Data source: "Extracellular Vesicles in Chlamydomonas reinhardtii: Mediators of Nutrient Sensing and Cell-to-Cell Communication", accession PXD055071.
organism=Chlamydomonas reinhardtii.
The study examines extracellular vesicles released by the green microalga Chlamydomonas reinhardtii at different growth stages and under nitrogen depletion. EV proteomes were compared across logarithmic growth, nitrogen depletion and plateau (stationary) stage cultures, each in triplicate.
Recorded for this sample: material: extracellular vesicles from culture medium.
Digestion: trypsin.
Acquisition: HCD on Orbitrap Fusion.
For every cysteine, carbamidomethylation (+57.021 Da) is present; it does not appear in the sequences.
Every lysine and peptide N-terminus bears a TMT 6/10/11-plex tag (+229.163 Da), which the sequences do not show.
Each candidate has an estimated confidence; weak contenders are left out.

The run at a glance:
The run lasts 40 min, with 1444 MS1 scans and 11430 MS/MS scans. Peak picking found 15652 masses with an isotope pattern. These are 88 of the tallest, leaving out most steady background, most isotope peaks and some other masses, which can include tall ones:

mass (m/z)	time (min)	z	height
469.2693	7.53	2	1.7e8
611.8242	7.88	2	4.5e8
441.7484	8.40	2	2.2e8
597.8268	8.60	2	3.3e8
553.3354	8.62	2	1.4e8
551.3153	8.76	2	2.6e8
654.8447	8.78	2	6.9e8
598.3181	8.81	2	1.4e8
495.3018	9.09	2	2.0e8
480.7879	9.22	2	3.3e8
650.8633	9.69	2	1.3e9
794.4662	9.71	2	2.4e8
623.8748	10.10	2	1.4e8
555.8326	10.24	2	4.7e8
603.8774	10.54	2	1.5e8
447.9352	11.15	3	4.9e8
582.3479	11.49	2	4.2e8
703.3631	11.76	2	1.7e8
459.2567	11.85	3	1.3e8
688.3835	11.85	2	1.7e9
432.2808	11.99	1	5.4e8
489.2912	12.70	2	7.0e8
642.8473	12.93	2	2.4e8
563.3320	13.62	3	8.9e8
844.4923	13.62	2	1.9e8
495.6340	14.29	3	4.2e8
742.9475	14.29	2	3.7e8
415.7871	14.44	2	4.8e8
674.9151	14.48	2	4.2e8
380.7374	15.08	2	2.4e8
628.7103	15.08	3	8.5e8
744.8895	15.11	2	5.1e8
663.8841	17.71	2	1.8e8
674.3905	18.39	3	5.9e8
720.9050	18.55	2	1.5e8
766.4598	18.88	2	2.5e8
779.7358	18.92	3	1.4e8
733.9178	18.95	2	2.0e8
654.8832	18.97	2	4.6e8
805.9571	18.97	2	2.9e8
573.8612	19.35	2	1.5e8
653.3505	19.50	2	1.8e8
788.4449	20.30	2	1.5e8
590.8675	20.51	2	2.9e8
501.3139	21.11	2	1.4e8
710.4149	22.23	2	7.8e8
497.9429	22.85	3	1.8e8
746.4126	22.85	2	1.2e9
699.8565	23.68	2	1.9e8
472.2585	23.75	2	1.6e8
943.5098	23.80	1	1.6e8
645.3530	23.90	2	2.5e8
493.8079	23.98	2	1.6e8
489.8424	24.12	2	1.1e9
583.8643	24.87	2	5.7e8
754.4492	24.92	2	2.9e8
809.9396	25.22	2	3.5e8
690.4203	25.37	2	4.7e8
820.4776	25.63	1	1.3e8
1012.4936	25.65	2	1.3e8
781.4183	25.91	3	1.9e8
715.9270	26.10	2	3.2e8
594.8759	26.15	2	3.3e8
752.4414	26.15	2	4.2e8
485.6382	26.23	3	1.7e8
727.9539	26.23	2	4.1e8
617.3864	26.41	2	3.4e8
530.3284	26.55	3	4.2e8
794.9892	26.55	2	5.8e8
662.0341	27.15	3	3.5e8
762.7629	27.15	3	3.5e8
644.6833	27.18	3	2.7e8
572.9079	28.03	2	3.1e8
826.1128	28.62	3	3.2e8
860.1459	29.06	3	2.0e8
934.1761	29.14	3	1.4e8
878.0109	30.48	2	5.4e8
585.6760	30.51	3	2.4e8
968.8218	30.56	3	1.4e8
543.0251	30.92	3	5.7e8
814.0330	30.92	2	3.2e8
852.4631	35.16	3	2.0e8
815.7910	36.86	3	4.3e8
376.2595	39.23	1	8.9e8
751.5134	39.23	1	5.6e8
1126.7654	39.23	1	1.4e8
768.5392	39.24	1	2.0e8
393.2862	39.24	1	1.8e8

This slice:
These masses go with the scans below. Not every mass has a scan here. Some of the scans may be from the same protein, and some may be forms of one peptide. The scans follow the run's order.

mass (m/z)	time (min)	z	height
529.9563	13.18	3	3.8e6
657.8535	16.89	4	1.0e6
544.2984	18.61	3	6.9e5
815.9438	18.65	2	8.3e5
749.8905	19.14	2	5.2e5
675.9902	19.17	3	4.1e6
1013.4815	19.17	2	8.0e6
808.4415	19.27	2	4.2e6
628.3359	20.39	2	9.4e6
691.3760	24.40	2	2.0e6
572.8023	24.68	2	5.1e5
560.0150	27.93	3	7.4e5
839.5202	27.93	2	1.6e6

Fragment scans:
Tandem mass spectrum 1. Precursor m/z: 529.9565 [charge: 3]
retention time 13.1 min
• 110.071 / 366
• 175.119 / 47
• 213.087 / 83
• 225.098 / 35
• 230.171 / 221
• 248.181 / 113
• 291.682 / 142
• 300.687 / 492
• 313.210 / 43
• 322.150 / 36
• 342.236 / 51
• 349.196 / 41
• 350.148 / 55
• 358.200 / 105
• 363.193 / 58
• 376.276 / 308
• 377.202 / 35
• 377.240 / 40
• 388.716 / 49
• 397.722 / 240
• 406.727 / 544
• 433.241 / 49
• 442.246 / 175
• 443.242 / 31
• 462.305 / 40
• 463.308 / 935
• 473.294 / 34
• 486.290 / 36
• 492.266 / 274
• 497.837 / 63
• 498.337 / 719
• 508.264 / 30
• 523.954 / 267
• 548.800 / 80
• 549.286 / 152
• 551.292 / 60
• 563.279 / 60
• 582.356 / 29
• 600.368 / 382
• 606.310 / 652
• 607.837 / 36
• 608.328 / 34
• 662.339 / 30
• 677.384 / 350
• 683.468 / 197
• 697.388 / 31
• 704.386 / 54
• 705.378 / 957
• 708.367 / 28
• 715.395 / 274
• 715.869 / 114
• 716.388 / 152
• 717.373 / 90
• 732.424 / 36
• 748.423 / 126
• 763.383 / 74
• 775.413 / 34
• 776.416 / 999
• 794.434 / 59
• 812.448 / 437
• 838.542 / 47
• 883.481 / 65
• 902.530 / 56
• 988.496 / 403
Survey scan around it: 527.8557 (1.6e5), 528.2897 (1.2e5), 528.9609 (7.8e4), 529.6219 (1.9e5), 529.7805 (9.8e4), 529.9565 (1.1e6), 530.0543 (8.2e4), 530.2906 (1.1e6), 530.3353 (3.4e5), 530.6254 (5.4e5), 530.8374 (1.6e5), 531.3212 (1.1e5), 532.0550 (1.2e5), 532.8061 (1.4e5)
Top candidate: FN(deam)GGVAPDHSK
Reliability: very strong, 99%
Protein: Crossover junction endonuclease MUS81-like HHH domain-containing protein (CHLRE_09g388726v5, A0A2K3DDZ0)
Explained peaks:
• 110.071 / 366 "immonium H"
• 175.119 / 47 "unassigned"
• 213.087 / 83 "PD internal"
• 225.098 / 35 "HS internal"
• 230.171 / 221 "cleaved tag"
• 248.181 / 113 "unassigned"
• 291.682 / 142 "y_3-H2O^2+"
• 300.687 / 492 "y_3^2+"
• 313.210 / 43 "unassigned"
• 322.150 / 36 "unassigned"
• 342.236 / 51 "unassigned"
• 349.196 / 41 "y_4-H2O^2+"
• 350.148 / 55 "PDH internal"
• 358.200 / 105 "y_4^2+"
• 363.193 / 58 "unassigned"
• 376.276 / 308 "y_1"
• 377.202 / 35 "unassigned"
• 377.240 / 40 "b_1"
• 388.716 / 49 "unassigned"
• 397.722 / 240 "y_5-H2O^2+"
• 406.727 / 544 "y_5^2+"
• 433.241 / 49 "y_6-H2O^2+"
• 442.246 / 175 "y_6^2+"
• 443.242 / 31 "unassigned"
• 462.305 / 40 "unassigned"
• 463.308 / 935 "y_2"
• 473.294 / 34 "unassigned"
• 486.290 / 36 "unassigned"
• 492.266 / 274 "b_2"
• 497.837 / 63 "unassigned"
• 498.337 / 719 "unassigned"
• 508.264 / 30 "unassigned"
• 523.954 / 267 "precursor-H2O^3+"
• 548.800 / 80 "y_9^2+"
• 549.286 / 152 "b_3"
• 551.292 / 60 "unassigned"
• 563.279 / 60 "b_9^2+"
• 582.356 / 29 "y_3-H2O"
• 600.368 / 382 "y_3"
• 606.310 / 652 "b_4"
• 607.837 / 36 "unassigned"
• 608.328 / 34 "unassigned"
• 662.339 / 30 "unassigned"
• 677.384 / 350 "a_5"
• 683.468 / 197 "unassigned"
• 697.388 / 31 "y_4-H2O"
• 704.386 / 54 "unassigned"
• 705.378 / 957 "b_5"
• 708.367 / 28 "unassigned"
• 715.395 / 274 "y_4"
• 715.869 / 114 "unassigned"
• 716.388 / 152 "unassigned"
• 717.373 / 90 "unassigned"
• 732.424 / 36 "unassigned"
• 748.423 / 126 "a_6"
• 763.383 / 74 "unassigned"
• 775.413 / 34 "unassigned"
• 776.416 / 999 "b_6"
• 794.434 / 59 "y_5-H2O"
• 812.448 / 437 "y_5"
• 838.542 / 47 "unassigned"
• 883.481 / 65 "y_6"
• 902.530 / 56 "unassigned"
• 988.496 / 403 "b_8"

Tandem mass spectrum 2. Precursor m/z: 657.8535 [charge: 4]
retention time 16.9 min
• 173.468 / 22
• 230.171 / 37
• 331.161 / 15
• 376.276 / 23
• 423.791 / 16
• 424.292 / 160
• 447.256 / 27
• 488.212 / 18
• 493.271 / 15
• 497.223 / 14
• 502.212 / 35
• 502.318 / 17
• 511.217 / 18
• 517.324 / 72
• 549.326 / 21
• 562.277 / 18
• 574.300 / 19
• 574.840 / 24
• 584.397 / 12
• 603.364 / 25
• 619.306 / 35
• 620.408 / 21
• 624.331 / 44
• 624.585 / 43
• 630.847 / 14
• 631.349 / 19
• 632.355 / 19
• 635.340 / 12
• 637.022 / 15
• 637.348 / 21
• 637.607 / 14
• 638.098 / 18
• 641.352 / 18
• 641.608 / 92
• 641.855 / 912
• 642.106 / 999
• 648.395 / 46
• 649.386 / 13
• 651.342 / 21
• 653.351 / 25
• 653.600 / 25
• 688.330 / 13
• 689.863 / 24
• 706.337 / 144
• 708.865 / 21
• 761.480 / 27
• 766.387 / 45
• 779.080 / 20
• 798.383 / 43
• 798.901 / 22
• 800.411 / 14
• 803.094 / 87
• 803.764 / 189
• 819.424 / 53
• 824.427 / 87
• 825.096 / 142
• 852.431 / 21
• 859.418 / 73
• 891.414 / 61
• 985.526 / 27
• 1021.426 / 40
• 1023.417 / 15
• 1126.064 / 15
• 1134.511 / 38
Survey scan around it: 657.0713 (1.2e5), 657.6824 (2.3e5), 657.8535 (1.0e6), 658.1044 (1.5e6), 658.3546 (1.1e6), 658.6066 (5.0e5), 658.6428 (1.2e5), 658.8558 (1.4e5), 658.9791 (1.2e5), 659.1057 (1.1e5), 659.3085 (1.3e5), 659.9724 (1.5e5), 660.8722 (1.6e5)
Top candidate: GYVVLM(ox)GERDDDADGGKK
Reliability: strong, 90%
Protein: Right handed beta helix domain-containing protein (CHLRE_17g731500v5, A0A2K3CR08)
Explained peaks:
• 173.468 / 22 "unassigned"
• 230.171 / 37 "cleaved tag"
• 331.161 / 15 "unassigned"
• 376.276 / 23 "y_1"
• 423.791 / 16 "unassigned"
• 424.292 / 160 "y_4^2+"
• 447.256 / 27 "unassigned"
• 488.212 / 18 "unassigned"
• 493.271 / 15 "unassigned"
• 497.223 / 14 "unassigned"
• 502.212 / 35 "unassigned"
• 502.318 / 17 "unassigned"
• 511.217 / 18 "unassigned"
• 517.324 / 72 "y_6^2+"
• 549.326 / 21 "b_3"
• 562.277 / 18 "unassigned"
• 574.300 / 19 "y_12^3+"
• 574.840 / 24 "y_7^2+"
• 584.397 / 12 "unassigned"
• 603.364 / 25 "unassigned"
• 619.306 / 35 "unassigned"
• 620.408 / 21 "unassigned"
• 624.331 / 44 "unassigned"
• 624.585 / 43 "unassigned"
• 630.847 / 14 "unassigned"
• 631.349 / 19 "unassigned"
• 632.355 / 19 "y_8^2+"
• 635.340 / 12 "unassigned"
• 637.022 / 15 "unassigned"
• 637.348 / 21 "unassigned"
• 637.607 / 14 "unassigned"
• 638.098 / 18 "unassigned"
• 641.352 / 18 "unassigned"
• 641.608 / 92 "unassigned"
• 641.855 / 912 "precursor-CH4SO^4+"
• 642.106 / 999 "precursor-CH4SO^4+ isotope"
• 648.395 / 46 "b_4"
• 649.386 / 13 "unassigned"
• 651.342 / 21 "unassigned"
• 653.351 / 25 "precursor-H2O^4+"
• 653.600 / 25 "precursor-NH3^4+"
• 688.330 / 13 "unassigned"
• 689.863 / 24 "y_9^2+"
• 706.337 / 144 "unassigned"
• 708.865 / 21 "unassigned"
• 761.480 / 27 "b_5"
• 766.387 / 45 "unassigned"
• 779.080 / 20 "unassigned"
• 798.383 / 43 "b_12^2+"
• 798.901 / 22 "unassigned"
• 800.411 / 14 "unassigned"
• 803.094 / 87 "unassigned"
• 803.764 / 189 "unassigned"
• 819.424 / 53 "unassigned"
• 824.427 / 87 "unassigned"
• 825.096 / 142 "unassigned"
• 852.431 / 21 "y_12-NH3^2+"
• 859.418 / 73 "unassigned"
• 891.414 / 61 "b_14^2+"
• 985.526 / 27 "unassigned"
• 1021.426 / 40 "unassigned"
• 1023.417 / 15 "unassigned"
• 1126.064 / 15 "unassigned"
• 1134.511 / 38 "unassigned"

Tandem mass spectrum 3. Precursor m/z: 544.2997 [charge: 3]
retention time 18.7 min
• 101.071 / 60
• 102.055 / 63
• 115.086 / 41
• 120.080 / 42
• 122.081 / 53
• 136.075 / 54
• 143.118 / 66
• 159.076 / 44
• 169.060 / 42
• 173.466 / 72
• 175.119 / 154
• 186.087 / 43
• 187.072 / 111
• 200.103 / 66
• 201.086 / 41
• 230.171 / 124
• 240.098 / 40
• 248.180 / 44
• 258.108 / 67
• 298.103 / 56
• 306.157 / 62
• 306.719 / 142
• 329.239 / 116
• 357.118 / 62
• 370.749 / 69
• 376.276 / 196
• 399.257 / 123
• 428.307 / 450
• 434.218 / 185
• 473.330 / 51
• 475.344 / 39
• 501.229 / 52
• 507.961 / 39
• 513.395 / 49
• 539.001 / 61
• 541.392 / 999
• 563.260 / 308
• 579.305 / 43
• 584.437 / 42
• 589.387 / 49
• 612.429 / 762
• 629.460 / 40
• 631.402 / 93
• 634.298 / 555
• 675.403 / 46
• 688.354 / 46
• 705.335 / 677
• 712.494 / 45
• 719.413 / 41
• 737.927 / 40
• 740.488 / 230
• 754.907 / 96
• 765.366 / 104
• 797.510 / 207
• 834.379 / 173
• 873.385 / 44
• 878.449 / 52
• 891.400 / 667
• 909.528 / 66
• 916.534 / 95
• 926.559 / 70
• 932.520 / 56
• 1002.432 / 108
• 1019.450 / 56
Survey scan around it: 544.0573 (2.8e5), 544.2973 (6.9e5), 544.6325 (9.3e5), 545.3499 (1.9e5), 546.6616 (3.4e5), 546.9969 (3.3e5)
Top candidate: VVLAQGEAAEQMR
Reliability: very strong, 99%
Protein: Peptidase M11 gametolysin domain-containing protein (CHLRE_17g718468v5, A0A2K3CQ46)
Explained peaks:
• 101.071 / 60 "immonium Q"
• 102.055 / 63 "immonium E"
• 115.086 / 41 "unassigned"
• 120.080 / 42 "unassigned"
• 122.081 / 53 "unassigned"
• 136.075 / 54 "unassigned"
• 143.118 / 66 "unassigned"
• 159.076 / 44 "GE-CO internal"
• 169.060 / 42 "GE-H2O internal"
• 173.466 / 72 "unassigned"
• 175.119 / 154 "y_1"
• 186.087 / 43 "QG internal"
• 187.072 / 111 "GE internal"
• 200.103 / 66 "AQ internal"
• 201.086 / 41 "EA internal"
• 230.171 / 124 "cleaved tag"
• 240.098 / 40 "EQ-H2O internal"
• 248.180 / 44 "unassigned"
• 258.108 / 67 "EQ internal"
• 298.103 / 56 "unassigned"
• 306.157 / 62 "y_2"
• 306.719 / 142 "unassigned"
• 329.239 / 116 "b_1"
• 357.118 / 62 "unassigned"
• 370.749 / 69 "unassigned"
• 376.276 / 196 "unassigned"
• 399.257 / 123 "unassigned"
• 428.307 / 450 "b_2"
• 434.218 / 185 "y_3"
• 473.330 / 51 "unassigned"
• 475.344 / 39 "unassigned"
• 501.229 / 52 "y_9-H2O^2+"
• 507.961 / 39 "unassigned"
• 513.395 / 49 "a_3"
• 539.001 / 61 "unassigned"
• 541.392 / 999 "b_3"
• 563.260 / 308 "y_4"
• 579.305 / 43 "unassigned"
• 584.437 / 42 "a_4"
• 589.387 / 49 "unassigned"
• 612.429 / 762 "b_4"
• 629.460 / 40 "unassigned"
• 631.402 / 93 "unassigned"
• 634.298 / 555 "y_5"
• 675.403 / 46 "unassigned"
• 688.354 / 46 "unassigned"
• 705.335 / 677 "y_6"
• 712.494 / 45 "a_5"
• 719.413 / 41 "unassigned"
• 737.927 / 40 "unassigned"
• 740.488 / 230 "b_5"
• 754.907 / 96 "unassigned"
• 765.366 / 104 "unassigned"
• 797.510 / 207 "b_6"
• 834.379 / 173 "y_7"
• 873.385 / 44 "y_8-H2O"
• 878.449 / 52 "unassigned"
• 891.400 / 667 "y_8"
• 909.528 / 66 "b_7-NH3"
• 916.534 / 95 "unassigned"
• 926.559 / 70 "b_7"
• 932.520 / 56 "unassigned"
• 1002.432 / 108 "y_9-NH3"
• 1019.450 / 56 "y_9"

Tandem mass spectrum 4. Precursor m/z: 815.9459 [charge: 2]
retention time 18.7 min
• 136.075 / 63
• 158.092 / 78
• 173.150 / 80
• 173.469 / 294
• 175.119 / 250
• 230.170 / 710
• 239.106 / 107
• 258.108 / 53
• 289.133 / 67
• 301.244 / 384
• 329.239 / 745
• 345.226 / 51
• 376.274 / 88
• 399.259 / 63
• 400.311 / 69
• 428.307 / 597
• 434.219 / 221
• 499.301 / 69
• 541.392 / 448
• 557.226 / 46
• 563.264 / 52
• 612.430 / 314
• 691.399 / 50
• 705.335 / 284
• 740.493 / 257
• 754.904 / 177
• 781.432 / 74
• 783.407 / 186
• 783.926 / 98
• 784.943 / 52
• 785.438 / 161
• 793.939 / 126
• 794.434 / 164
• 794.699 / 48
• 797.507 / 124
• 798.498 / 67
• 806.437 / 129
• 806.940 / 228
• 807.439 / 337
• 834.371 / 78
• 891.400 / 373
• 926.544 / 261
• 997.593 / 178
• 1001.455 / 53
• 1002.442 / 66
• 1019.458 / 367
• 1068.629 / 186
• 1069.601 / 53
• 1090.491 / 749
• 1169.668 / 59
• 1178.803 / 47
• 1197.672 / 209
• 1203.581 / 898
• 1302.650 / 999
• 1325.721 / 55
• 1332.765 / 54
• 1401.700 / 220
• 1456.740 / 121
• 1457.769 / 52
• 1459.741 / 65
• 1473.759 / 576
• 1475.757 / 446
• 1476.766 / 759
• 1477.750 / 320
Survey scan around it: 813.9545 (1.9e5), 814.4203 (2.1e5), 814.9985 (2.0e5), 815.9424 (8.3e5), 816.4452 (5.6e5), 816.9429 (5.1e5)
The same neutral mass as scan 3, at another charge and at about the same time. Shared peaks include that scan's b_7, y_1, y_3, y_4, y_6, y_7, y_8 and y_9.
Top candidate: VVLAQGEAAEQMR
Reliability: very strong, 99%
Protein: Peptidase M11 gametolysin domain-containing protein (CHLRE_17g718468v5, A0A2K3CQ46)
Explained peaks:
• 136.075 / 63 "unassigned"
• 158.092 / 78 "y_1-NH3"
• 173.150 / 80 "unassigned"
• 173.469 / 294 "unassigned"
• 175.119 / 250 "y_1"
• 230.170 / 710 "cleaved tag"
• 239.106 / 107 "unassigned"
• 258.108 / 53 "EQ internal"
• 289.133 / 67 "y_2-NH3"
• 301.244 / 384 "a_1"
• 329.239 / 745 "b_1"
• 345.226 / 51 "unassigned"
• 376.274 / 88 "unassigned"
• 399.259 / 63 "unassigned"
• 400.311 / 69 "a_2"
• 428.307 / 597 "b_2"
• 434.219 / 221 "y_3"
• 499.301 / 69 "unassigned"
• 541.392 / 448 "b_3"
• 557.226 / 46 "unassigned"
• 563.264 / 52 "y_4"
• 612.430 / 314 "b_4"
• 691.399 / 50 "unassigned"
• 705.335 / 284 "y_6"
• 740.493 / 257 "b_5"
• 754.904 / 177 "unassigned"
• 781.432 / 74 "unassigned"
• 783.407 / 186 "unassigned"
• 783.926 / 98 "unassigned"
• 784.943 / 52 "unassigned"
• 785.438 / 161 "unassigned"
• 793.939 / 126 "unassigned"
• 794.434 / 164 "unassigned"
• 794.699 / 48 "unassigned"
• 797.507 / 124 "b_6"
• 798.498 / 67 "unassigned"
• 806.437 / 129 "unassigned"
• 806.940 / 228 "precursor-H2O^2+"
• 807.439 / 337 "precursor-NH3^2+"
• 834.371 / 78 "y_7"
• 891.400 / 373 "y_8"
• 926.544 / 261 "b_7"
• 997.593 / 178 "b_8"
• 1001.455 / 53 "y_9-H2O"
• 1002.442 / 66 "y_9-NH3"
• 1019.458 / 367 "y_9"
• 1068.629 / 186 "b_9"
• 1069.601 / 53 "unassigned"
• 1090.491 / 749 "y_10"
• 1169.668 / 59 "a_10"
• 1178.803 / 47 "unassigned"
• 1197.672 / 209 "b_10"
• 1203.581 / 898 "y_11"
• 1302.650 / 999 "y_12"
• 1325.721 / 55 "b_11"
• 1332.765 / 54 "unassigned"
• 1401.700 / 220 "unassigned"
• 1456.740 / 121 "unassigned"
• 1457.769 / 52 "unassigned"
• 1459.741 / 65 "unassigned"
• 1473.759 / 576 "unassigned"
• 1475.757 / 446 "unassigned"
• 1476.766 / 759 "unassigned"
• 1477.750 / 320 "unassigned"

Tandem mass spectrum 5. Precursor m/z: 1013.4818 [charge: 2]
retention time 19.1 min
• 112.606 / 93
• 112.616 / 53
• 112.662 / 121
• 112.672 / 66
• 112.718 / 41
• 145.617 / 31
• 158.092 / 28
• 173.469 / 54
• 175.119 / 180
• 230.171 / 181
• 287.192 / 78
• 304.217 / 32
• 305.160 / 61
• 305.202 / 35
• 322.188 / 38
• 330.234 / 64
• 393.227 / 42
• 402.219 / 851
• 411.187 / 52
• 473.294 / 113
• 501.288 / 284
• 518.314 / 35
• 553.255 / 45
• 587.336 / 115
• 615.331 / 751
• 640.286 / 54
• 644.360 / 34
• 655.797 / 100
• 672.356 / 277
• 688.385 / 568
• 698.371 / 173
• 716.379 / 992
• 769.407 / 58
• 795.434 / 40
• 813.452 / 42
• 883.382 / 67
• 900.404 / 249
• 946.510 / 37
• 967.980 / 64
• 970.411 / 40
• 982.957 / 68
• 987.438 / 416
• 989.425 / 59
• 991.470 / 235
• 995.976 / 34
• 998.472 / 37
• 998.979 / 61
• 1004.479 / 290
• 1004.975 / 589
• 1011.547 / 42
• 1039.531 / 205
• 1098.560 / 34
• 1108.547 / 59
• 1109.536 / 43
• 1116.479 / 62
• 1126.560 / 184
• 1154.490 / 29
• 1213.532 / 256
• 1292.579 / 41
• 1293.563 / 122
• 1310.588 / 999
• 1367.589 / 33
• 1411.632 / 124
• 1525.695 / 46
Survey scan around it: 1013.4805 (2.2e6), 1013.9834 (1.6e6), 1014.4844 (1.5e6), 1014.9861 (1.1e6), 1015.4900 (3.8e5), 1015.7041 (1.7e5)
Top candidate: GDVNTPPESPYSCAFR
Reliability: very strong, 99%
Protein: SRCR domain-containing protein (CHLRE_10g458800v5, A8I0W3)
Explained peaks:
• 112.606 / 93 "unassigned"
• 112.616 / 53 "unassigned"
• 112.662 / 121 "unassigned"
• 112.672 / 66 "unassigned"
• 112.718 / 41 "unassigned"
• 145.617 / 31 "unassigned"
• 158.092 / 28 "y_1-NH3"
• 173.469 / 54 "unassigned"
• 175.119 / 180 "y_1"
• 230.171 / 181 "cleaved tag"
• 287.192 / 78 "b_1"
• 304.217 / 32 "unassigned"
• 305.160 / 61 "y_2-NH3"
• 305.202 / 35 "unassigned"
• 322.188 / 38 "y_2"
• 330.234 / 64 "unassigned"
• 393.227 / 42 "y_3"
• 402.219 / 851 "b_2"
• 411.187 / 52 "PPES internal"
• 473.294 / 113 "a_3"
• 501.288 / 284 "b_3"
• 518.314 / 35 "unassigned"
• 553.255 / 45 "y_4"
• 587.336 / 115 "a_4"
• 615.331 / 751 "b_4"
• 640.286 / 54 "y_5"
• 644.360 / 34 "unassigned"
• 655.797 / 100 "y_11^2+"
• 672.356 / 277 "unassigned"
• 688.385 / 568 "a_5"
• 698.371 / 173 "b_5-H2O"
• 716.379 / 992 "b_5"
• 769.407 / 58 "unassigned"
• 795.434 / 40 "unassigned"
• 813.452 / 42 "unassigned"
• 883.382 / 67 "y_7-NH3"
• 900.404 / 249 "y_7"
• 946.510 / 37 "unassigned"
• 967.980 / 64 "unassigned"
• 970.411 / 40 "y_8-NH3"
• 982.957 / 68 "unassigned"
• 987.438 / 416 "y_8"
• 989.425 / 59 "unassigned"
• 991.470 / 235 "unassigned"
• 995.976 / 34 "unassigned"
• 998.472 / 37 "unassigned"
• 998.979 / 61 "unassigned"
• 1004.479 / 290 "precursor-H2O^2+"
• 1004.975 / 589 "precursor-NH3^2+"
• 1011.547 / 42 "unassigned"
• 1039.531 / 205 "b_8"
• 1098.560 / 34 "a_9"
• 1108.547 / 59 "b_9-H2O"
• 1109.536 / 43 "b_9-NH3"
• 1116.479 / 62 "y_9"
• 1126.560 / 184 "b_9"
• 1154.490 / 29 "unassigned"
• 1213.532 / 256 "y_10"
• 1292.579 / 41 "y_11-H2O"
• 1293.563 / 122 "y_11-NH3"
• 1310.588 / 999 "y_11"
• 1367.589 / 33 "unassigned"
• 1411.632 / 124 "y_12"
• 1525.695 / 46 "unassigned"

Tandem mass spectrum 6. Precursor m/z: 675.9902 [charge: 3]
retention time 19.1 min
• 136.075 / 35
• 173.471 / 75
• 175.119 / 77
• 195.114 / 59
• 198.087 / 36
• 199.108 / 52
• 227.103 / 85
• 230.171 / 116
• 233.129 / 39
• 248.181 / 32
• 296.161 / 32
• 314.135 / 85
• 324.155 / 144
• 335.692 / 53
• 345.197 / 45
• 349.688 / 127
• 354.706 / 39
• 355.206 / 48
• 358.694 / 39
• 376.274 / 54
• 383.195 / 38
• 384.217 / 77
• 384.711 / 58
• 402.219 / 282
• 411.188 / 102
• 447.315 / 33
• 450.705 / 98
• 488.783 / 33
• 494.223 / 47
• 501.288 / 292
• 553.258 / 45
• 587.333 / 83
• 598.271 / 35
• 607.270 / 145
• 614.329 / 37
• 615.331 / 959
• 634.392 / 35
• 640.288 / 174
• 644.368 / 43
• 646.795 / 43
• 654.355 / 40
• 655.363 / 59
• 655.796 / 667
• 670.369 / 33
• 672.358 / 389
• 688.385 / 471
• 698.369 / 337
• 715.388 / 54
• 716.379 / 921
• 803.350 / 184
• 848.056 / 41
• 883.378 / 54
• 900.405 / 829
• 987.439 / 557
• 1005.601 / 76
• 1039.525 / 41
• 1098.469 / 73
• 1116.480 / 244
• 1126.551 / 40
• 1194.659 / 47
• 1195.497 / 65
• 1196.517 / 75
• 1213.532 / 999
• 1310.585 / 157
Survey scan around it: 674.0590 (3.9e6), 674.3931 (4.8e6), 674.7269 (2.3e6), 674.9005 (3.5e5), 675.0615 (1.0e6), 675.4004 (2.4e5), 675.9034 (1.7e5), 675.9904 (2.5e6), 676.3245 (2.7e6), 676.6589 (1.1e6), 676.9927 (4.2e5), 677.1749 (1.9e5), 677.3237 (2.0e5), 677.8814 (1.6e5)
Same neutral mass as scan 5, in a different charge state and at about the same time. Recurring here: that scan's y_4, y_5, y_7, y_8, y_9, y_10, y_11 and y_11^2+.
Top candidate: GDVNTPPESPYSCAFR
Reliability: very strong, 99%
Protein: SRCR domain-containing protein (CHLRE_10g458800v5, A8I0W3)
Explained peaks:
• 136.075 / 35 "immonium Y"
• 173.471 / 75 "unassigned"
• 175.119 / 77 "y_1"
• 195.114 / 59 "PP internal"
• 198.087 / 36 "unassigned"
• 199.108 / 52 "TP internal"
• 227.103 / 85 "PE internal"
• 230.171 / 116 "cleaved tag"
• 233.129 / 39 "unassigned"
• 248.181 / 32 "unassigned"
• 296.161 / 32 "TPP internal"
• 314.135 / 85 "PES internal"
• 324.155 / 144 "PPE internal"
• 335.692 / 53 "unassigned"
• 345.197 / 45 "unassigned"
• 349.688 / 127 "unassigned"
• 354.706 / 39 "unassigned"
• 355.206 / 48 "unassigned"
• 358.694 / 39 "unassigned"
• 376.274 / 54 "unassigned"
• 383.195 / 38 "unassigned"
• 384.217 / 77 "unassigned"
• 384.711 / 58 "unassigned"
• 402.219 / 282 "b_2"
• 411.188 / 102 "PPES internal"
• 447.315 / 33 "unassigned"
• 450.705 / 98 "y_7^2+"
• 488.783 / 33 "unassigned"
• 494.223 / 47 "y_8^2+"
• 501.288 / 292 "b_3"
• 553.258 / 45 "y_4"
• 587.333 / 83 "a_4"
• 598.271 / 35 "y_10-H2O^2+"
• 607.270 / 145 "y_10^2+"
• 614.329 / 37 "unassigned"
• 615.331 / 959 "b_4"
• 634.392 / 35 "unassigned"
• 640.288 / 174 "y_5"
• 644.368 / 43 "unassigned"
• 646.795 / 43 "y_11-H2O^2+"
• 654.355 / 40 "unassigned"
• 655.363 / 59 "unassigned"
• 655.796 / 667 "y_11^2+"
• 670.369 / 33 "unassigned"
• 672.358 / 389 "unassigned"
• 688.385 / 471 "a_5"
• 698.369 / 337 "b_5-H2O"
• 715.388 / 54 "unassigned"
• 716.379 / 921 "b_5"
• 803.350 / 184 "y_6"
• 848.056 / 41 "unassigned"
• 883.378 / 54 "y_7-NH3"
• 900.405 / 829 "y_7"
• 987.439 / 557 "y_8"
• 1005.601 / 76 "unassigned"
• 1039.525 / 41 "b_8"
• 1098.469 / 73 "y_9-H2O"
• 1116.480 / 244 "y_9"
• 1126.551 / 40 "b_9"
• 1194.659 / 47 "unassigned"
• 1195.497 / 65 "unassigned"
• 1196.517 / 75 "unassigned"
• 1213.532 / 999 "y_10"
• 1310.585 / 157 "y_11"

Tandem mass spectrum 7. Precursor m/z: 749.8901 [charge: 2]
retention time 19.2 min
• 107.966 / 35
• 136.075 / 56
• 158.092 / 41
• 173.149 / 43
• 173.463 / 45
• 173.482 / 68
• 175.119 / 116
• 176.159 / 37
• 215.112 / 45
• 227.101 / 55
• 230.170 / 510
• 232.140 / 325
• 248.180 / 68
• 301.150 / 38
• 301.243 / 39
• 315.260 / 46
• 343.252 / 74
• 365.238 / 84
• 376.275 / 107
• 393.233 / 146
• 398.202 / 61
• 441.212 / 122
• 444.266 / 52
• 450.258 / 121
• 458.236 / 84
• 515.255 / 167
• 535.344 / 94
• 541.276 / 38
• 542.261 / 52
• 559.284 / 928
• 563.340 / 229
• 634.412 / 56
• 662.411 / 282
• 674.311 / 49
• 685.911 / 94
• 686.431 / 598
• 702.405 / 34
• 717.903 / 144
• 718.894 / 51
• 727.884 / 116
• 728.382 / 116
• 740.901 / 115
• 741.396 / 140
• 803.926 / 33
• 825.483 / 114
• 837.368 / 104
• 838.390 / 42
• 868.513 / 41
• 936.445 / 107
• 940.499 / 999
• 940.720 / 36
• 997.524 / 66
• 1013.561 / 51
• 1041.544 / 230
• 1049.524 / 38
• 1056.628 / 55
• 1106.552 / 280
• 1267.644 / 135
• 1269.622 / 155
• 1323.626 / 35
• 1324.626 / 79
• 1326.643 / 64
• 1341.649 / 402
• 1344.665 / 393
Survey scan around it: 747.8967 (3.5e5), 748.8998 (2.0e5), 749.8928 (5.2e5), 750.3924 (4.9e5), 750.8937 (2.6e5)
Top candidate: YGLVYDTPEGR
Reliability: very strong, 99%
Protein: Protoporphyrinogen oxidase (Ppx1, Q9T0P9)
Explained peaks:
• 107.966 / 35 "unassigned"
• 136.075 / 56 "immonium Y"
• 158.092 / 41 "y_1-NH3"
• 173.149 / 43 "unassigned"
• 173.463 / 45 "unassigned"
• 173.482 / 68 "unassigned"
• 175.119 / 116 "y_1"
• 176.159 / 37 "unassigned"
• 215.112 / 45 "y_2-NH3"
• 227.101 / 55 "PE internal"
• 230.170 / 510 "cleaved tag"
• 232.140 / 325 "y_2"
• 248.180 / 68 "unassigned"
• 301.150 / 38 "unassigned"
• 301.243 / 39 "unassigned"
• 315.260 / 46 "unassigned"
• 343.252 / 74 "unassigned"
• 365.238 / 84 "a_1"
• 376.275 / 107 "unassigned"
• 393.233 / 146 "b_1"
• 398.202 / 61 "unassigned"
• 441.212 / 122 "y_4-NH3"
• 444.266 / 52 "unassigned"
• 450.258 / 121 "b_2"
• 458.236 / 84 "y_4"
• 515.255 / 167 "unassigned"
• 535.344 / 94 "a_3"
• 541.276 / 38 "y_5-H2O"
• 542.261 / 52 "y_5-NH3"
• 559.284 / 928 "y_5"
• 563.340 / 229 "b_3"
• 634.412 / 56 "a_4"
• 662.411 / 282 "b_4"
• 674.311 / 49 "y_6"
• 685.911 / 94 "unassigned"
• 686.431 / 598 "unassigned"
• 702.405 / 34 "unassigned"
• 717.903 / 144 "unassigned"
• 718.894 / 51 "unassigned"
• 727.884 / 116 "unassigned"
• 728.382 / 116 "unassigned"
• 740.901 / 115 "unassigned"
• 741.396 / 140 "unassigned"
• 803.926 / 33 "unassigned"
• 825.483 / 114 "b_5"
• 837.368 / 104 "y_7"
• 838.390 / 42 "unassigned"
• 868.513 / 41 "unassigned"
• 936.445 / 107 "y_8"
• 940.499 / 999 "b_6"
• 940.720 / 36 "unassigned"
• 997.524 / 66 "unassigned"
• 1013.561 / 51 "unassigned"
• 1041.544 / 230 "b_7"
• 1049.524 / 38 "y_9"
• 1056.628 / 55 "unassigned"
• 1106.552 / 280 "y_10"
• 1267.644 / 135 "b_9"
• 1269.622 / 155 "unassigned"
• 1323.626 / 35 "unassigned"
• 1324.626 / 79 "unassigned"
• 1326.643 / 64 "unassigned"
• 1341.649 / 402 "unassigned"
• 1344.665 / 393 "unassigned"

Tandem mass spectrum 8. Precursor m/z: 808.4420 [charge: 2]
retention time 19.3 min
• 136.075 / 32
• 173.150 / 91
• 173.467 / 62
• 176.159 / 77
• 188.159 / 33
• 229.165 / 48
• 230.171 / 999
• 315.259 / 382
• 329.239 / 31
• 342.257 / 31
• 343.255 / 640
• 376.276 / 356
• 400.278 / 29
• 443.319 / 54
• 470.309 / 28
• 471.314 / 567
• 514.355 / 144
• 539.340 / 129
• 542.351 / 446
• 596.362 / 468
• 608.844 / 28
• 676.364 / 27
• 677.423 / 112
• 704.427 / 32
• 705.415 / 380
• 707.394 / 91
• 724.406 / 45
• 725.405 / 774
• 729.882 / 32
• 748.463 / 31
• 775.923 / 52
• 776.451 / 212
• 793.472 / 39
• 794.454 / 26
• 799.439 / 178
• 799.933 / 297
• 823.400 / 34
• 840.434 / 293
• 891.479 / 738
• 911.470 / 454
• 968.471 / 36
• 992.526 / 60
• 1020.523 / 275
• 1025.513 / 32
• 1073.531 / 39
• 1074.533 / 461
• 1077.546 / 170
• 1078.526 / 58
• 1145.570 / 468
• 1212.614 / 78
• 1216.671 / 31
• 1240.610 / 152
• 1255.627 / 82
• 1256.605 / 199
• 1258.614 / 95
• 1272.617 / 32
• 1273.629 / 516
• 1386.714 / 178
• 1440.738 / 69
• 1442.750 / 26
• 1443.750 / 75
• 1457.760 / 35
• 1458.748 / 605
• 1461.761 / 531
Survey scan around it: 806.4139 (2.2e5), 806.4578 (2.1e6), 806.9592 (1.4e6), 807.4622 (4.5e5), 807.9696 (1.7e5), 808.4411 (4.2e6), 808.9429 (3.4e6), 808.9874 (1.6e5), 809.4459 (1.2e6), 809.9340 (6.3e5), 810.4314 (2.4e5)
Top candidate: IQAYADEGYK
Reliability: very strong, 99%
Protein: Crossover junction endonuclease MUS81-like HHH domain-containing protein (CHLRE_09g388726v5, A0A2K3DDZ0)
Explained peaks:
• 136.075 / 32 "immonium Y"
• 173.150 / 91 "unassigned"
• 173.467 / 62 "unassigned"
• 176.159 / 77 "unassigned"
• 188.159 / 33 "unassigned"
• 229.165 / 48 "unassigned"
• 230.171 / 999 "cleaved tag"
• 315.259 / 382 "a_1"
• 329.239 / 31 "unassigned"
• 342.257 / 31 "unassigned"
• 343.255 / 640 "b_1"
• 376.276 / 356 "y_1"
• 400.278 / 29 "unassigned"
• 443.319 / 54 "a_2"
• 470.309 / 28 "unassigned"
• 471.314 / 567 "b_2"
• 514.355 / 144 "a_3"
• 539.340 / 129 "y_2"
• 542.351 / 446 "b_3"
• 596.362 / 468 "y_3"
• 608.844 / 28 "unassigned"
• 676.364 / 27 "unassigned"
• 677.423 / 112 "a_4"
• 704.427 / 32 "unassigned"
• 705.415 / 380 "b_4"
• 707.394 / 91 "y_4-H2O"
• 724.406 / 45 "unassigned"
• 725.405 / 774 "y_4"
• 729.882 / 32 "unassigned"
• 748.463 / 31 "unassigned"
• 775.923 / 52 "unassigned"
• 776.451 / 212 "b_5"
• 793.472 / 39 "unassigned"
• 794.454 / 26 "unassigned"
• 799.439 / 178 "precursor-H2O^2+"
• 799.933 / 297 "precursor-NH3^2+"
• 823.400 / 34 "y_5-NH3"
• 840.434 / 293 "y_5"
• 891.479 / 738 "b_6"
• 911.470 / 454 "y_6"
• 968.471 / 36 "unassigned"
• 992.526 / 60 "a_7"
• 1020.523 / 275 "b_7"
• 1025.513 / 32 "unassigned"
• 1073.531 / 39 "unassigned"
• 1074.533 / 461 "y_7"
• 1077.546 / 170 "b_8"
• 1078.526 / 58 "unassigned"
• 1145.570 / 468 "y_8"
• 1212.614 / 78 "a_9"
• 1216.671 / 31 "unassigned"
• 1240.610 / 152 "b_9"
• 1255.627 / 82 "y_9-H2O"
• 1256.605 / 199 "y_9-NH3"
• 1258.614 / 95 "unassigned"
• 1272.617 / 32 "unassigned"
• 1273.629 / 516 "y_9"
• 1386.714 / 178 "unassigned"
• 1440.738 / 69 "unassigned"
• 1442.750 / 26 "unassigned"
• 1443.750 / 75 "unassigned"
• 1457.760 / 35 "unassigned"
• 1458.748 / 605 "unassigned"
• 1461.761 / 531 "unassigned"

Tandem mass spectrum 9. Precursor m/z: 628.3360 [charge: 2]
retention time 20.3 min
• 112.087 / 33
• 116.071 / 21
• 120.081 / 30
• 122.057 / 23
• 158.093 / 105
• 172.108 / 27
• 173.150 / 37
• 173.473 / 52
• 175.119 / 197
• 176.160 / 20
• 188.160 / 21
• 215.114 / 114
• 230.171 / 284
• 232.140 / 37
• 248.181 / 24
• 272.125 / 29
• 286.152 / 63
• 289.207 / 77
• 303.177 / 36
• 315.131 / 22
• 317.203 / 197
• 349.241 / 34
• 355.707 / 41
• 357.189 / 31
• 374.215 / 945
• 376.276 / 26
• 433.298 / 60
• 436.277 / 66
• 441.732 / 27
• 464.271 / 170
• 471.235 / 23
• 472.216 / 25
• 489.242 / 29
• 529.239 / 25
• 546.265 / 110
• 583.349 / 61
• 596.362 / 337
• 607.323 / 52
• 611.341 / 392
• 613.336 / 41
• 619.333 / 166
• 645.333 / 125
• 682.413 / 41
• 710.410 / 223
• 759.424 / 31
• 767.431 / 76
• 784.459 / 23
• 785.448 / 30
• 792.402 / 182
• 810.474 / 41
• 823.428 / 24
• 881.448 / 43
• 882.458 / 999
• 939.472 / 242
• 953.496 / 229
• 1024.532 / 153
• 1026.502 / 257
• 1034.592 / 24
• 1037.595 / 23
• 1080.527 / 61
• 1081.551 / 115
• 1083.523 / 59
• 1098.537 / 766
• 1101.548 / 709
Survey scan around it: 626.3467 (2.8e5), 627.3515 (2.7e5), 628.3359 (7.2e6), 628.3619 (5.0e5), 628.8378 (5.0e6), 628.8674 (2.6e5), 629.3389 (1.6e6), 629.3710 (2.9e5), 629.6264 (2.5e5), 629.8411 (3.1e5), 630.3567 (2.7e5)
Top candidate: SFFVGDAAGR
Reliability: very strong, 99%
Protein: Crossover junction endonuclease MUS81-like HHH domain-containing protein (CHLRE_09g388726v5, A0A2K3DDZ0)
Explained peaks:
• 112.087 / 33 "immonium R-NH3"
• 116.071 / 21 "unassigned"
• 120.081 / 30 "immonium F"
• 122.057 / 23 "unassigned"
• 158.093 / 105 "y_1-NH3"
• 172.108 / 27 "unassigned"
• 173.150 / 37 "unassigned"
• 173.473 / 52 "unassigned"
• 175.119 / 197 "y_1"
• 176.160 / 20 "unassigned"
• 188.160 / 21 "unassigned"
• 215.114 / 114 "y_2-NH3"
• 230.171 / 284 "cleaved tag"
• 232.140 / 37 "y_2"
• 248.181 / 24 "unassigned"
• 272.125 / 29 "VGD internal"
• 286.152 / 63 "y_3-NH3"
• 289.207 / 77 "a_1"
• 303.177 / 36 "y_3"
• 315.131 / 22 "GDAA internal"
• 317.203 / 197 "b_1"
• 349.241 / 34 "unassigned"
• 355.707 / 41 "unassigned"
• 357.189 / 31 "y_4-NH3"
• 374.215 / 945 "y_4"
• 376.276 / 26 "unassigned"
• 433.298 / 60 "unassigned"
• 436.277 / 66 "a_2"
• 441.732 / 27 "unassigned"
• 464.271 / 170 "b_2"
• 471.235 / 23 "y_5-H2O"
• 472.216 / 25 "y_5-NH3"
• 489.242 / 29 "y_5"
• 529.239 / 25 "y_6-NH3"
• 546.265 / 110 "y_6"
• 583.349 / 61 "a_3"
• 596.362 / 337 "unassigned"
• 607.323 / 52 "unassigned"
• 611.341 / 392 "b_3"
• 613.336 / 41 "unassigned"
• 619.333 / 166 "precursor-H2O^2+"
• 645.333 / 125 "y_7"
• 682.413 / 41 "a_4"
• 710.410 / 223 "b_4"
• 759.424 / 31 "unassigned"
• 767.431 / 76 "b_5"
• 784.459 / 23 "unassigned"
• 785.448 / 30 "unassigned"
• 792.402 / 182 "y_8"
• 810.474 / 41 "unassigned"
• 823.428 / 24 "unassigned"
• 881.448 / 43 "unassigned"
• 882.458 / 999 "b_6"
• 939.472 / 242 "y_9"
• 953.496 / 229 "b_7"
• 1024.532 / 153 "b_8"
• 1026.502 / 257 "unassigned"
• 1034.592 / 24 "unassigned"
• 1037.595 / 23 "unassigned"
• 1080.527 / 61 "unassigned"
• 1081.551 / 115 "b_9"
• 1083.523 / 59 "unassigned"
• 1098.537 / 766 "unassigned"
• 1101.548 / 709 "unassigned"

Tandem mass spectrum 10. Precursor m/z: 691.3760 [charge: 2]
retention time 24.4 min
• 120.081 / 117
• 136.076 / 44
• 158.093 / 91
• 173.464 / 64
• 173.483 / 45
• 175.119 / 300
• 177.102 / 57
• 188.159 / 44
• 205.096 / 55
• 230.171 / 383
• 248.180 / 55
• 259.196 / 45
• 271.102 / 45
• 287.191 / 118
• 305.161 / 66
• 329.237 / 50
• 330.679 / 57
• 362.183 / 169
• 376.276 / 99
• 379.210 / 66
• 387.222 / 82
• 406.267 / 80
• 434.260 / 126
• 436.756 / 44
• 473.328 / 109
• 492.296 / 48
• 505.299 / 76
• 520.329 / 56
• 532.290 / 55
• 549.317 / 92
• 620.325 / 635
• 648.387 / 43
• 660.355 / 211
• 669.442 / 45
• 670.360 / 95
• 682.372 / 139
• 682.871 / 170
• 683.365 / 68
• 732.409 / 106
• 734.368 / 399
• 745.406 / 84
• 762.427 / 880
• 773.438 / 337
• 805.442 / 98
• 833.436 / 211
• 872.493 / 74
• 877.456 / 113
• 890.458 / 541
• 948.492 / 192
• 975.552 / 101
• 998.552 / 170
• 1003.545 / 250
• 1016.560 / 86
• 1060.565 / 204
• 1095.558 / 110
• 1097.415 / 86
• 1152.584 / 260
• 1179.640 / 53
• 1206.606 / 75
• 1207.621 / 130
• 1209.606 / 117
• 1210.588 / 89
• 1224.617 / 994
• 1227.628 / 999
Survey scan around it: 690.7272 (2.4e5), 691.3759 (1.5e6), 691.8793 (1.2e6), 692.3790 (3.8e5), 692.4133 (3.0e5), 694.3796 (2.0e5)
Top candidate: GFADNVGIGFR
Reliability: very strong, 99%
Protein: Crossover junction endonuclease MUS81-like HHH domain-containing protein (CHLRE_09g388726v5, A0A2K3DDZ0)
Explained peaks:
• 120.081 / 117 "immonium F"
• 136.076 / 44 "unassigned"
• 158.093 / 91 "y_1-NH3"
• 173.464 / 64 "unassigned"
• 173.483 / 45 "unassigned"
• 175.119 / 300 "y_1"
• 177.102 / 57 "GF-CO internal"
• 188.159 / 44 "unassigned"
• 205.096 / 55 "GF internal"
• 230.171 / 383 "cleaved tag"
• 248.180 / 55 "unassigned"
• 259.196 / 45 "a_1"
• 271.102 / 45 "unassigned"
• 287.191 / 118 "b_1"
• 305.161 / 66 "y_2-NH3"
• 329.237 / 50 "unassigned"
• 330.679 / 57 "unassigned"
• 362.183 / 169 "y_3-NH3"
• 376.276 / 99 "unassigned"
• 379.210 / 66 "y_3"
• 387.222 / 82 "unassigned"
• 406.267 / 80 "a_2"
• 434.260 / 126 "b_2"
• 436.756 / 44 "unassigned"
• 473.328 / 109 "unassigned"
• 492.296 / 48 "y_4"
• 505.299 / 76 "b_3"
• 520.329 / 56 "unassigned"
• 532.290 / 55 "y_5-NH3"
• 549.317 / 92 "y_5"
• 620.325 / 635 "b_4"
• 648.387 / 43 "y_6"
• 660.355 / 211 "unassigned"
• 669.442 / 45 "unassigned"
• 670.360 / 95 "unassigned"
• 682.372 / 139 "precursor-H2O^2+"
• 682.871 / 170 "precursor-NH3^2+"
• 683.365 / 68 "unassigned"
• 732.409 / 106 "unassigned"
• 734.368 / 399 "b_5"
• 745.406 / 84 "y_7-NH3"
• 762.427 / 880 "y_7"
• 773.438 / 337 "unassigned"
• 805.442 / 98 "a_6"
• 833.436 / 211 "b_6"
• 872.493 / 74 "unassigned"
• 877.456 / 113 "y_8"
• 890.458 / 541 "b_7"
• 948.492 / 192 "y_9"
• 975.552 / 101 "a_8"
• 998.552 / 170 "unassigned"
• 1003.545 / 250 "b_8"
• 1016.560 / 86 "unassigned"
• 1060.565 / 204 "b_9"
• 1095.558 / 110 "y_10"
• 1097.415 / 86 "unassigned"
• 1152.584 / 260 "unassigned"
• 1179.640 / 53 "a_10"
• 1206.606 / 75 "unassigned"
• 1207.621 / 130 "b_10"
• 1209.606 / 117 "unassigned"
• 1210.588 / 89 "unassigned"
• 1224.617 / 994 "unassigned"
• 1227.628 / 999 "unassigned"

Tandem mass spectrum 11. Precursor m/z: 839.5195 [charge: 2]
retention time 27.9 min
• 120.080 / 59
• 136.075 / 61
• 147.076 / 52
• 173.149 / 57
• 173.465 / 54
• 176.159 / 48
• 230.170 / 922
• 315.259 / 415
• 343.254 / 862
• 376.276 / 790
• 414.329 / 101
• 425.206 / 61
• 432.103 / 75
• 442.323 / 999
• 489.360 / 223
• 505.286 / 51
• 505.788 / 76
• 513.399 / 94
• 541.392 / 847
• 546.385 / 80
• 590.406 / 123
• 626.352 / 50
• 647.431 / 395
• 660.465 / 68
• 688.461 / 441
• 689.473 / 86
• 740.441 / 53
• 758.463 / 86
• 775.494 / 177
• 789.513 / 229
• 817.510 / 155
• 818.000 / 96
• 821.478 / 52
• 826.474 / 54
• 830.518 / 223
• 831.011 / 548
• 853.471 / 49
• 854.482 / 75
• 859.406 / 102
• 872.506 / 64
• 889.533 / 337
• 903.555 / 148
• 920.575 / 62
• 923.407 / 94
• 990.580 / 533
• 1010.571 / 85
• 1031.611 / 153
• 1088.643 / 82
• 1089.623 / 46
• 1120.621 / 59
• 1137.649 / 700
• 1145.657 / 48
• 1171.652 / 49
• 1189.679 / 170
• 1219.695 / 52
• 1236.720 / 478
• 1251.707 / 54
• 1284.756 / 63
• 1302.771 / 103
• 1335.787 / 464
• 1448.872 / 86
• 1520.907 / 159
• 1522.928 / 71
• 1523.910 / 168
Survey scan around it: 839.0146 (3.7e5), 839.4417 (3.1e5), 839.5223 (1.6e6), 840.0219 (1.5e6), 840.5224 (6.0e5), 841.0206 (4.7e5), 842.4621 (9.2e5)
Top candidate: IVVFTNQGTIK
Reliability: very strong, 99%
Protein: Crossover junction endonuclease MUS81-like HHH domain-containing protein (CHLRE_09g388726v5, A0A2K3DDZ0)
Explained peaks:
• 120.080 / 59 "immonium F"
• 136.075 / 61 "unassigned"
• 147.076 / 52 "unassigned"
• 173.149 / 57 "unassigned"
• 173.465 / 54 "unassigned"
• 176.159 / 48 "unassigned"
• 230.170 / 922 "cleaved tag"
• 315.259 / 415 "a_1"
• 343.254 / 862 "b_1"
• 376.276 / 790 "y_1"
• 414.329 / 101 "a_2"
• 425.206 / 61 "unassigned"
• 432.103 / 75 "unassigned"
• 442.323 / 999 "b_2"
• 489.360 / 223 "y_2"
• 505.286 / 51 "unassigned"
• 505.788 / 76 "unassigned"
• 513.399 / 94 "a_3"
• 541.392 / 847 "b_3"
• 546.385 / 80 "unassigned"
• 590.406 / 123 "y_3"
• 626.352 / 50 "unassigned"
• 647.431 / 395 "y_4"
• 660.465 / 68 "a_4"
• 688.461 / 441 "b_4"
• 689.473 / 86 "unassigned"
• 740.441 / 53 "unassigned"
• 758.463 / 86 "y_5-NH3"
• 775.494 / 177 "y_5"
• 789.513 / 229 "b_5"
• 817.510 / 155 "unassigned"
• 818.000 / 96 "unassigned"
• 821.478 / 52 "unassigned"
• 826.474 / 54 "unassigned"
• 830.518 / 223 "precursor-H2O^2+"
• 831.011 / 548 "precursor-NH3^2+"
• 853.471 / 49 "unassigned"
• 854.482 / 75 "unassigned"
• 859.406 / 102 "unassigned"
• 872.506 / 64 "y_6-NH3"
• 889.533 / 337 "y_6"
• 903.555 / 148 "b_6"
• 920.575 / 62 "unassigned"
• 923.407 / 94 "unassigned"
• 990.580 / 533 "y_7"
• 1010.571 / 85 "unassigned"
• 1031.611 / 153 "b_7"
• 1088.643 / 82 "b_8"
• 1089.623 / 46 "unassigned"
• 1120.621 / 59 "y_8-NH3"
• 1137.649 / 700 "y_8"
• 1145.657 / 48 "unassigned"
• 1171.652 / 49 "unassigned"
• 1189.679 / 170 "b_9"
• 1219.695 / 52 "y_9-NH3"
• 1236.720 / 478 "y_9"
• 1251.707 / 54 "unassigned"
• 1284.756 / 63 "b_10-H2O"
• 1302.771 / 103 "b_10"
• 1335.787 / 464 "y_10"
• 1448.872 / 86 "unassigned"
• 1520.907 / 159 "unassigned"
• 1522.928 / 71 "unassigned"
• 1523.910 / 168 "unassigned"

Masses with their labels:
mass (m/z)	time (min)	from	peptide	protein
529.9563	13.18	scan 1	FN(deam)GGVAPDHSK	Crossover junction endonuclease MUS81-like HHH domain-containing protein (A0A2K3DDZ0)
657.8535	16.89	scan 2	GYVVLM(ox)GERDDDADGGKK	Right handed beta helix domain-containing protein (A0A2K3CR08)
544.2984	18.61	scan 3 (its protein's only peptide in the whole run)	VVLAQGEAAEQMR	Peptidase M11 gametolysin domain-containing protein (A0A2K3CQ46) (rests on one peptide)
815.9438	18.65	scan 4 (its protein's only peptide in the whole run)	VVLAQGEAAEQMR	Peptidase M11 gametolysin domain-containing protein (A0A2K3CQ46) (rests on one peptide)
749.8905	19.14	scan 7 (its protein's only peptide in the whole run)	YGLVYDTPEGR	Ppx1 (rests on one peptide)
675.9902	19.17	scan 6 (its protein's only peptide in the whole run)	GDVNTPPESPYSCAFR	SRCR domain-containing protein (A8I0W3) (rests on one peptide)
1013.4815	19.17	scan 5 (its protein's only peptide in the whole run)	GDVNTPPESPYSCAFR	SRCR domain-containing protein (A8I0W3) (rests on one peptide)
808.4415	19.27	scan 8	IQAYADEGYK	Crossover junction endonuclease MUS81-like HHH domain-containing protein (A0A2K3DDZ0)
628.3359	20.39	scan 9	SFFVGDAAGR	Crossover junction endonuclease MUS81-like HHH domain-containing protein (A0A2K3DDZ0)
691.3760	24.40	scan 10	GFADNVGIGFR	Crossover junction endonuclease MUS81-like HHH domain-containing protein (A0A2K3DDZ0)
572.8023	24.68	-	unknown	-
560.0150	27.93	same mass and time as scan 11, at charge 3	IVVFTNQGTIK	Crossover junction endonuclease MUS81-like HHH domain-containing protein (A0A2K3DDZ0)
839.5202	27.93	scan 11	IVVFTNQGTIK	Crossover junction endonuclease MUS81-like HHH domain-containing protein (A0A2K3DDZ0)

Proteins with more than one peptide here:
- Scans 1, 8, 9, 10 and 11: 5 peptides of Crossover junction endonuclease MUS81-like HHH domain-containing protein (CHLRE_09g388726v5, A0A2K3DDZ0). These scans cover residues 120-140, 192-212 and 222-232 of its 370 residues.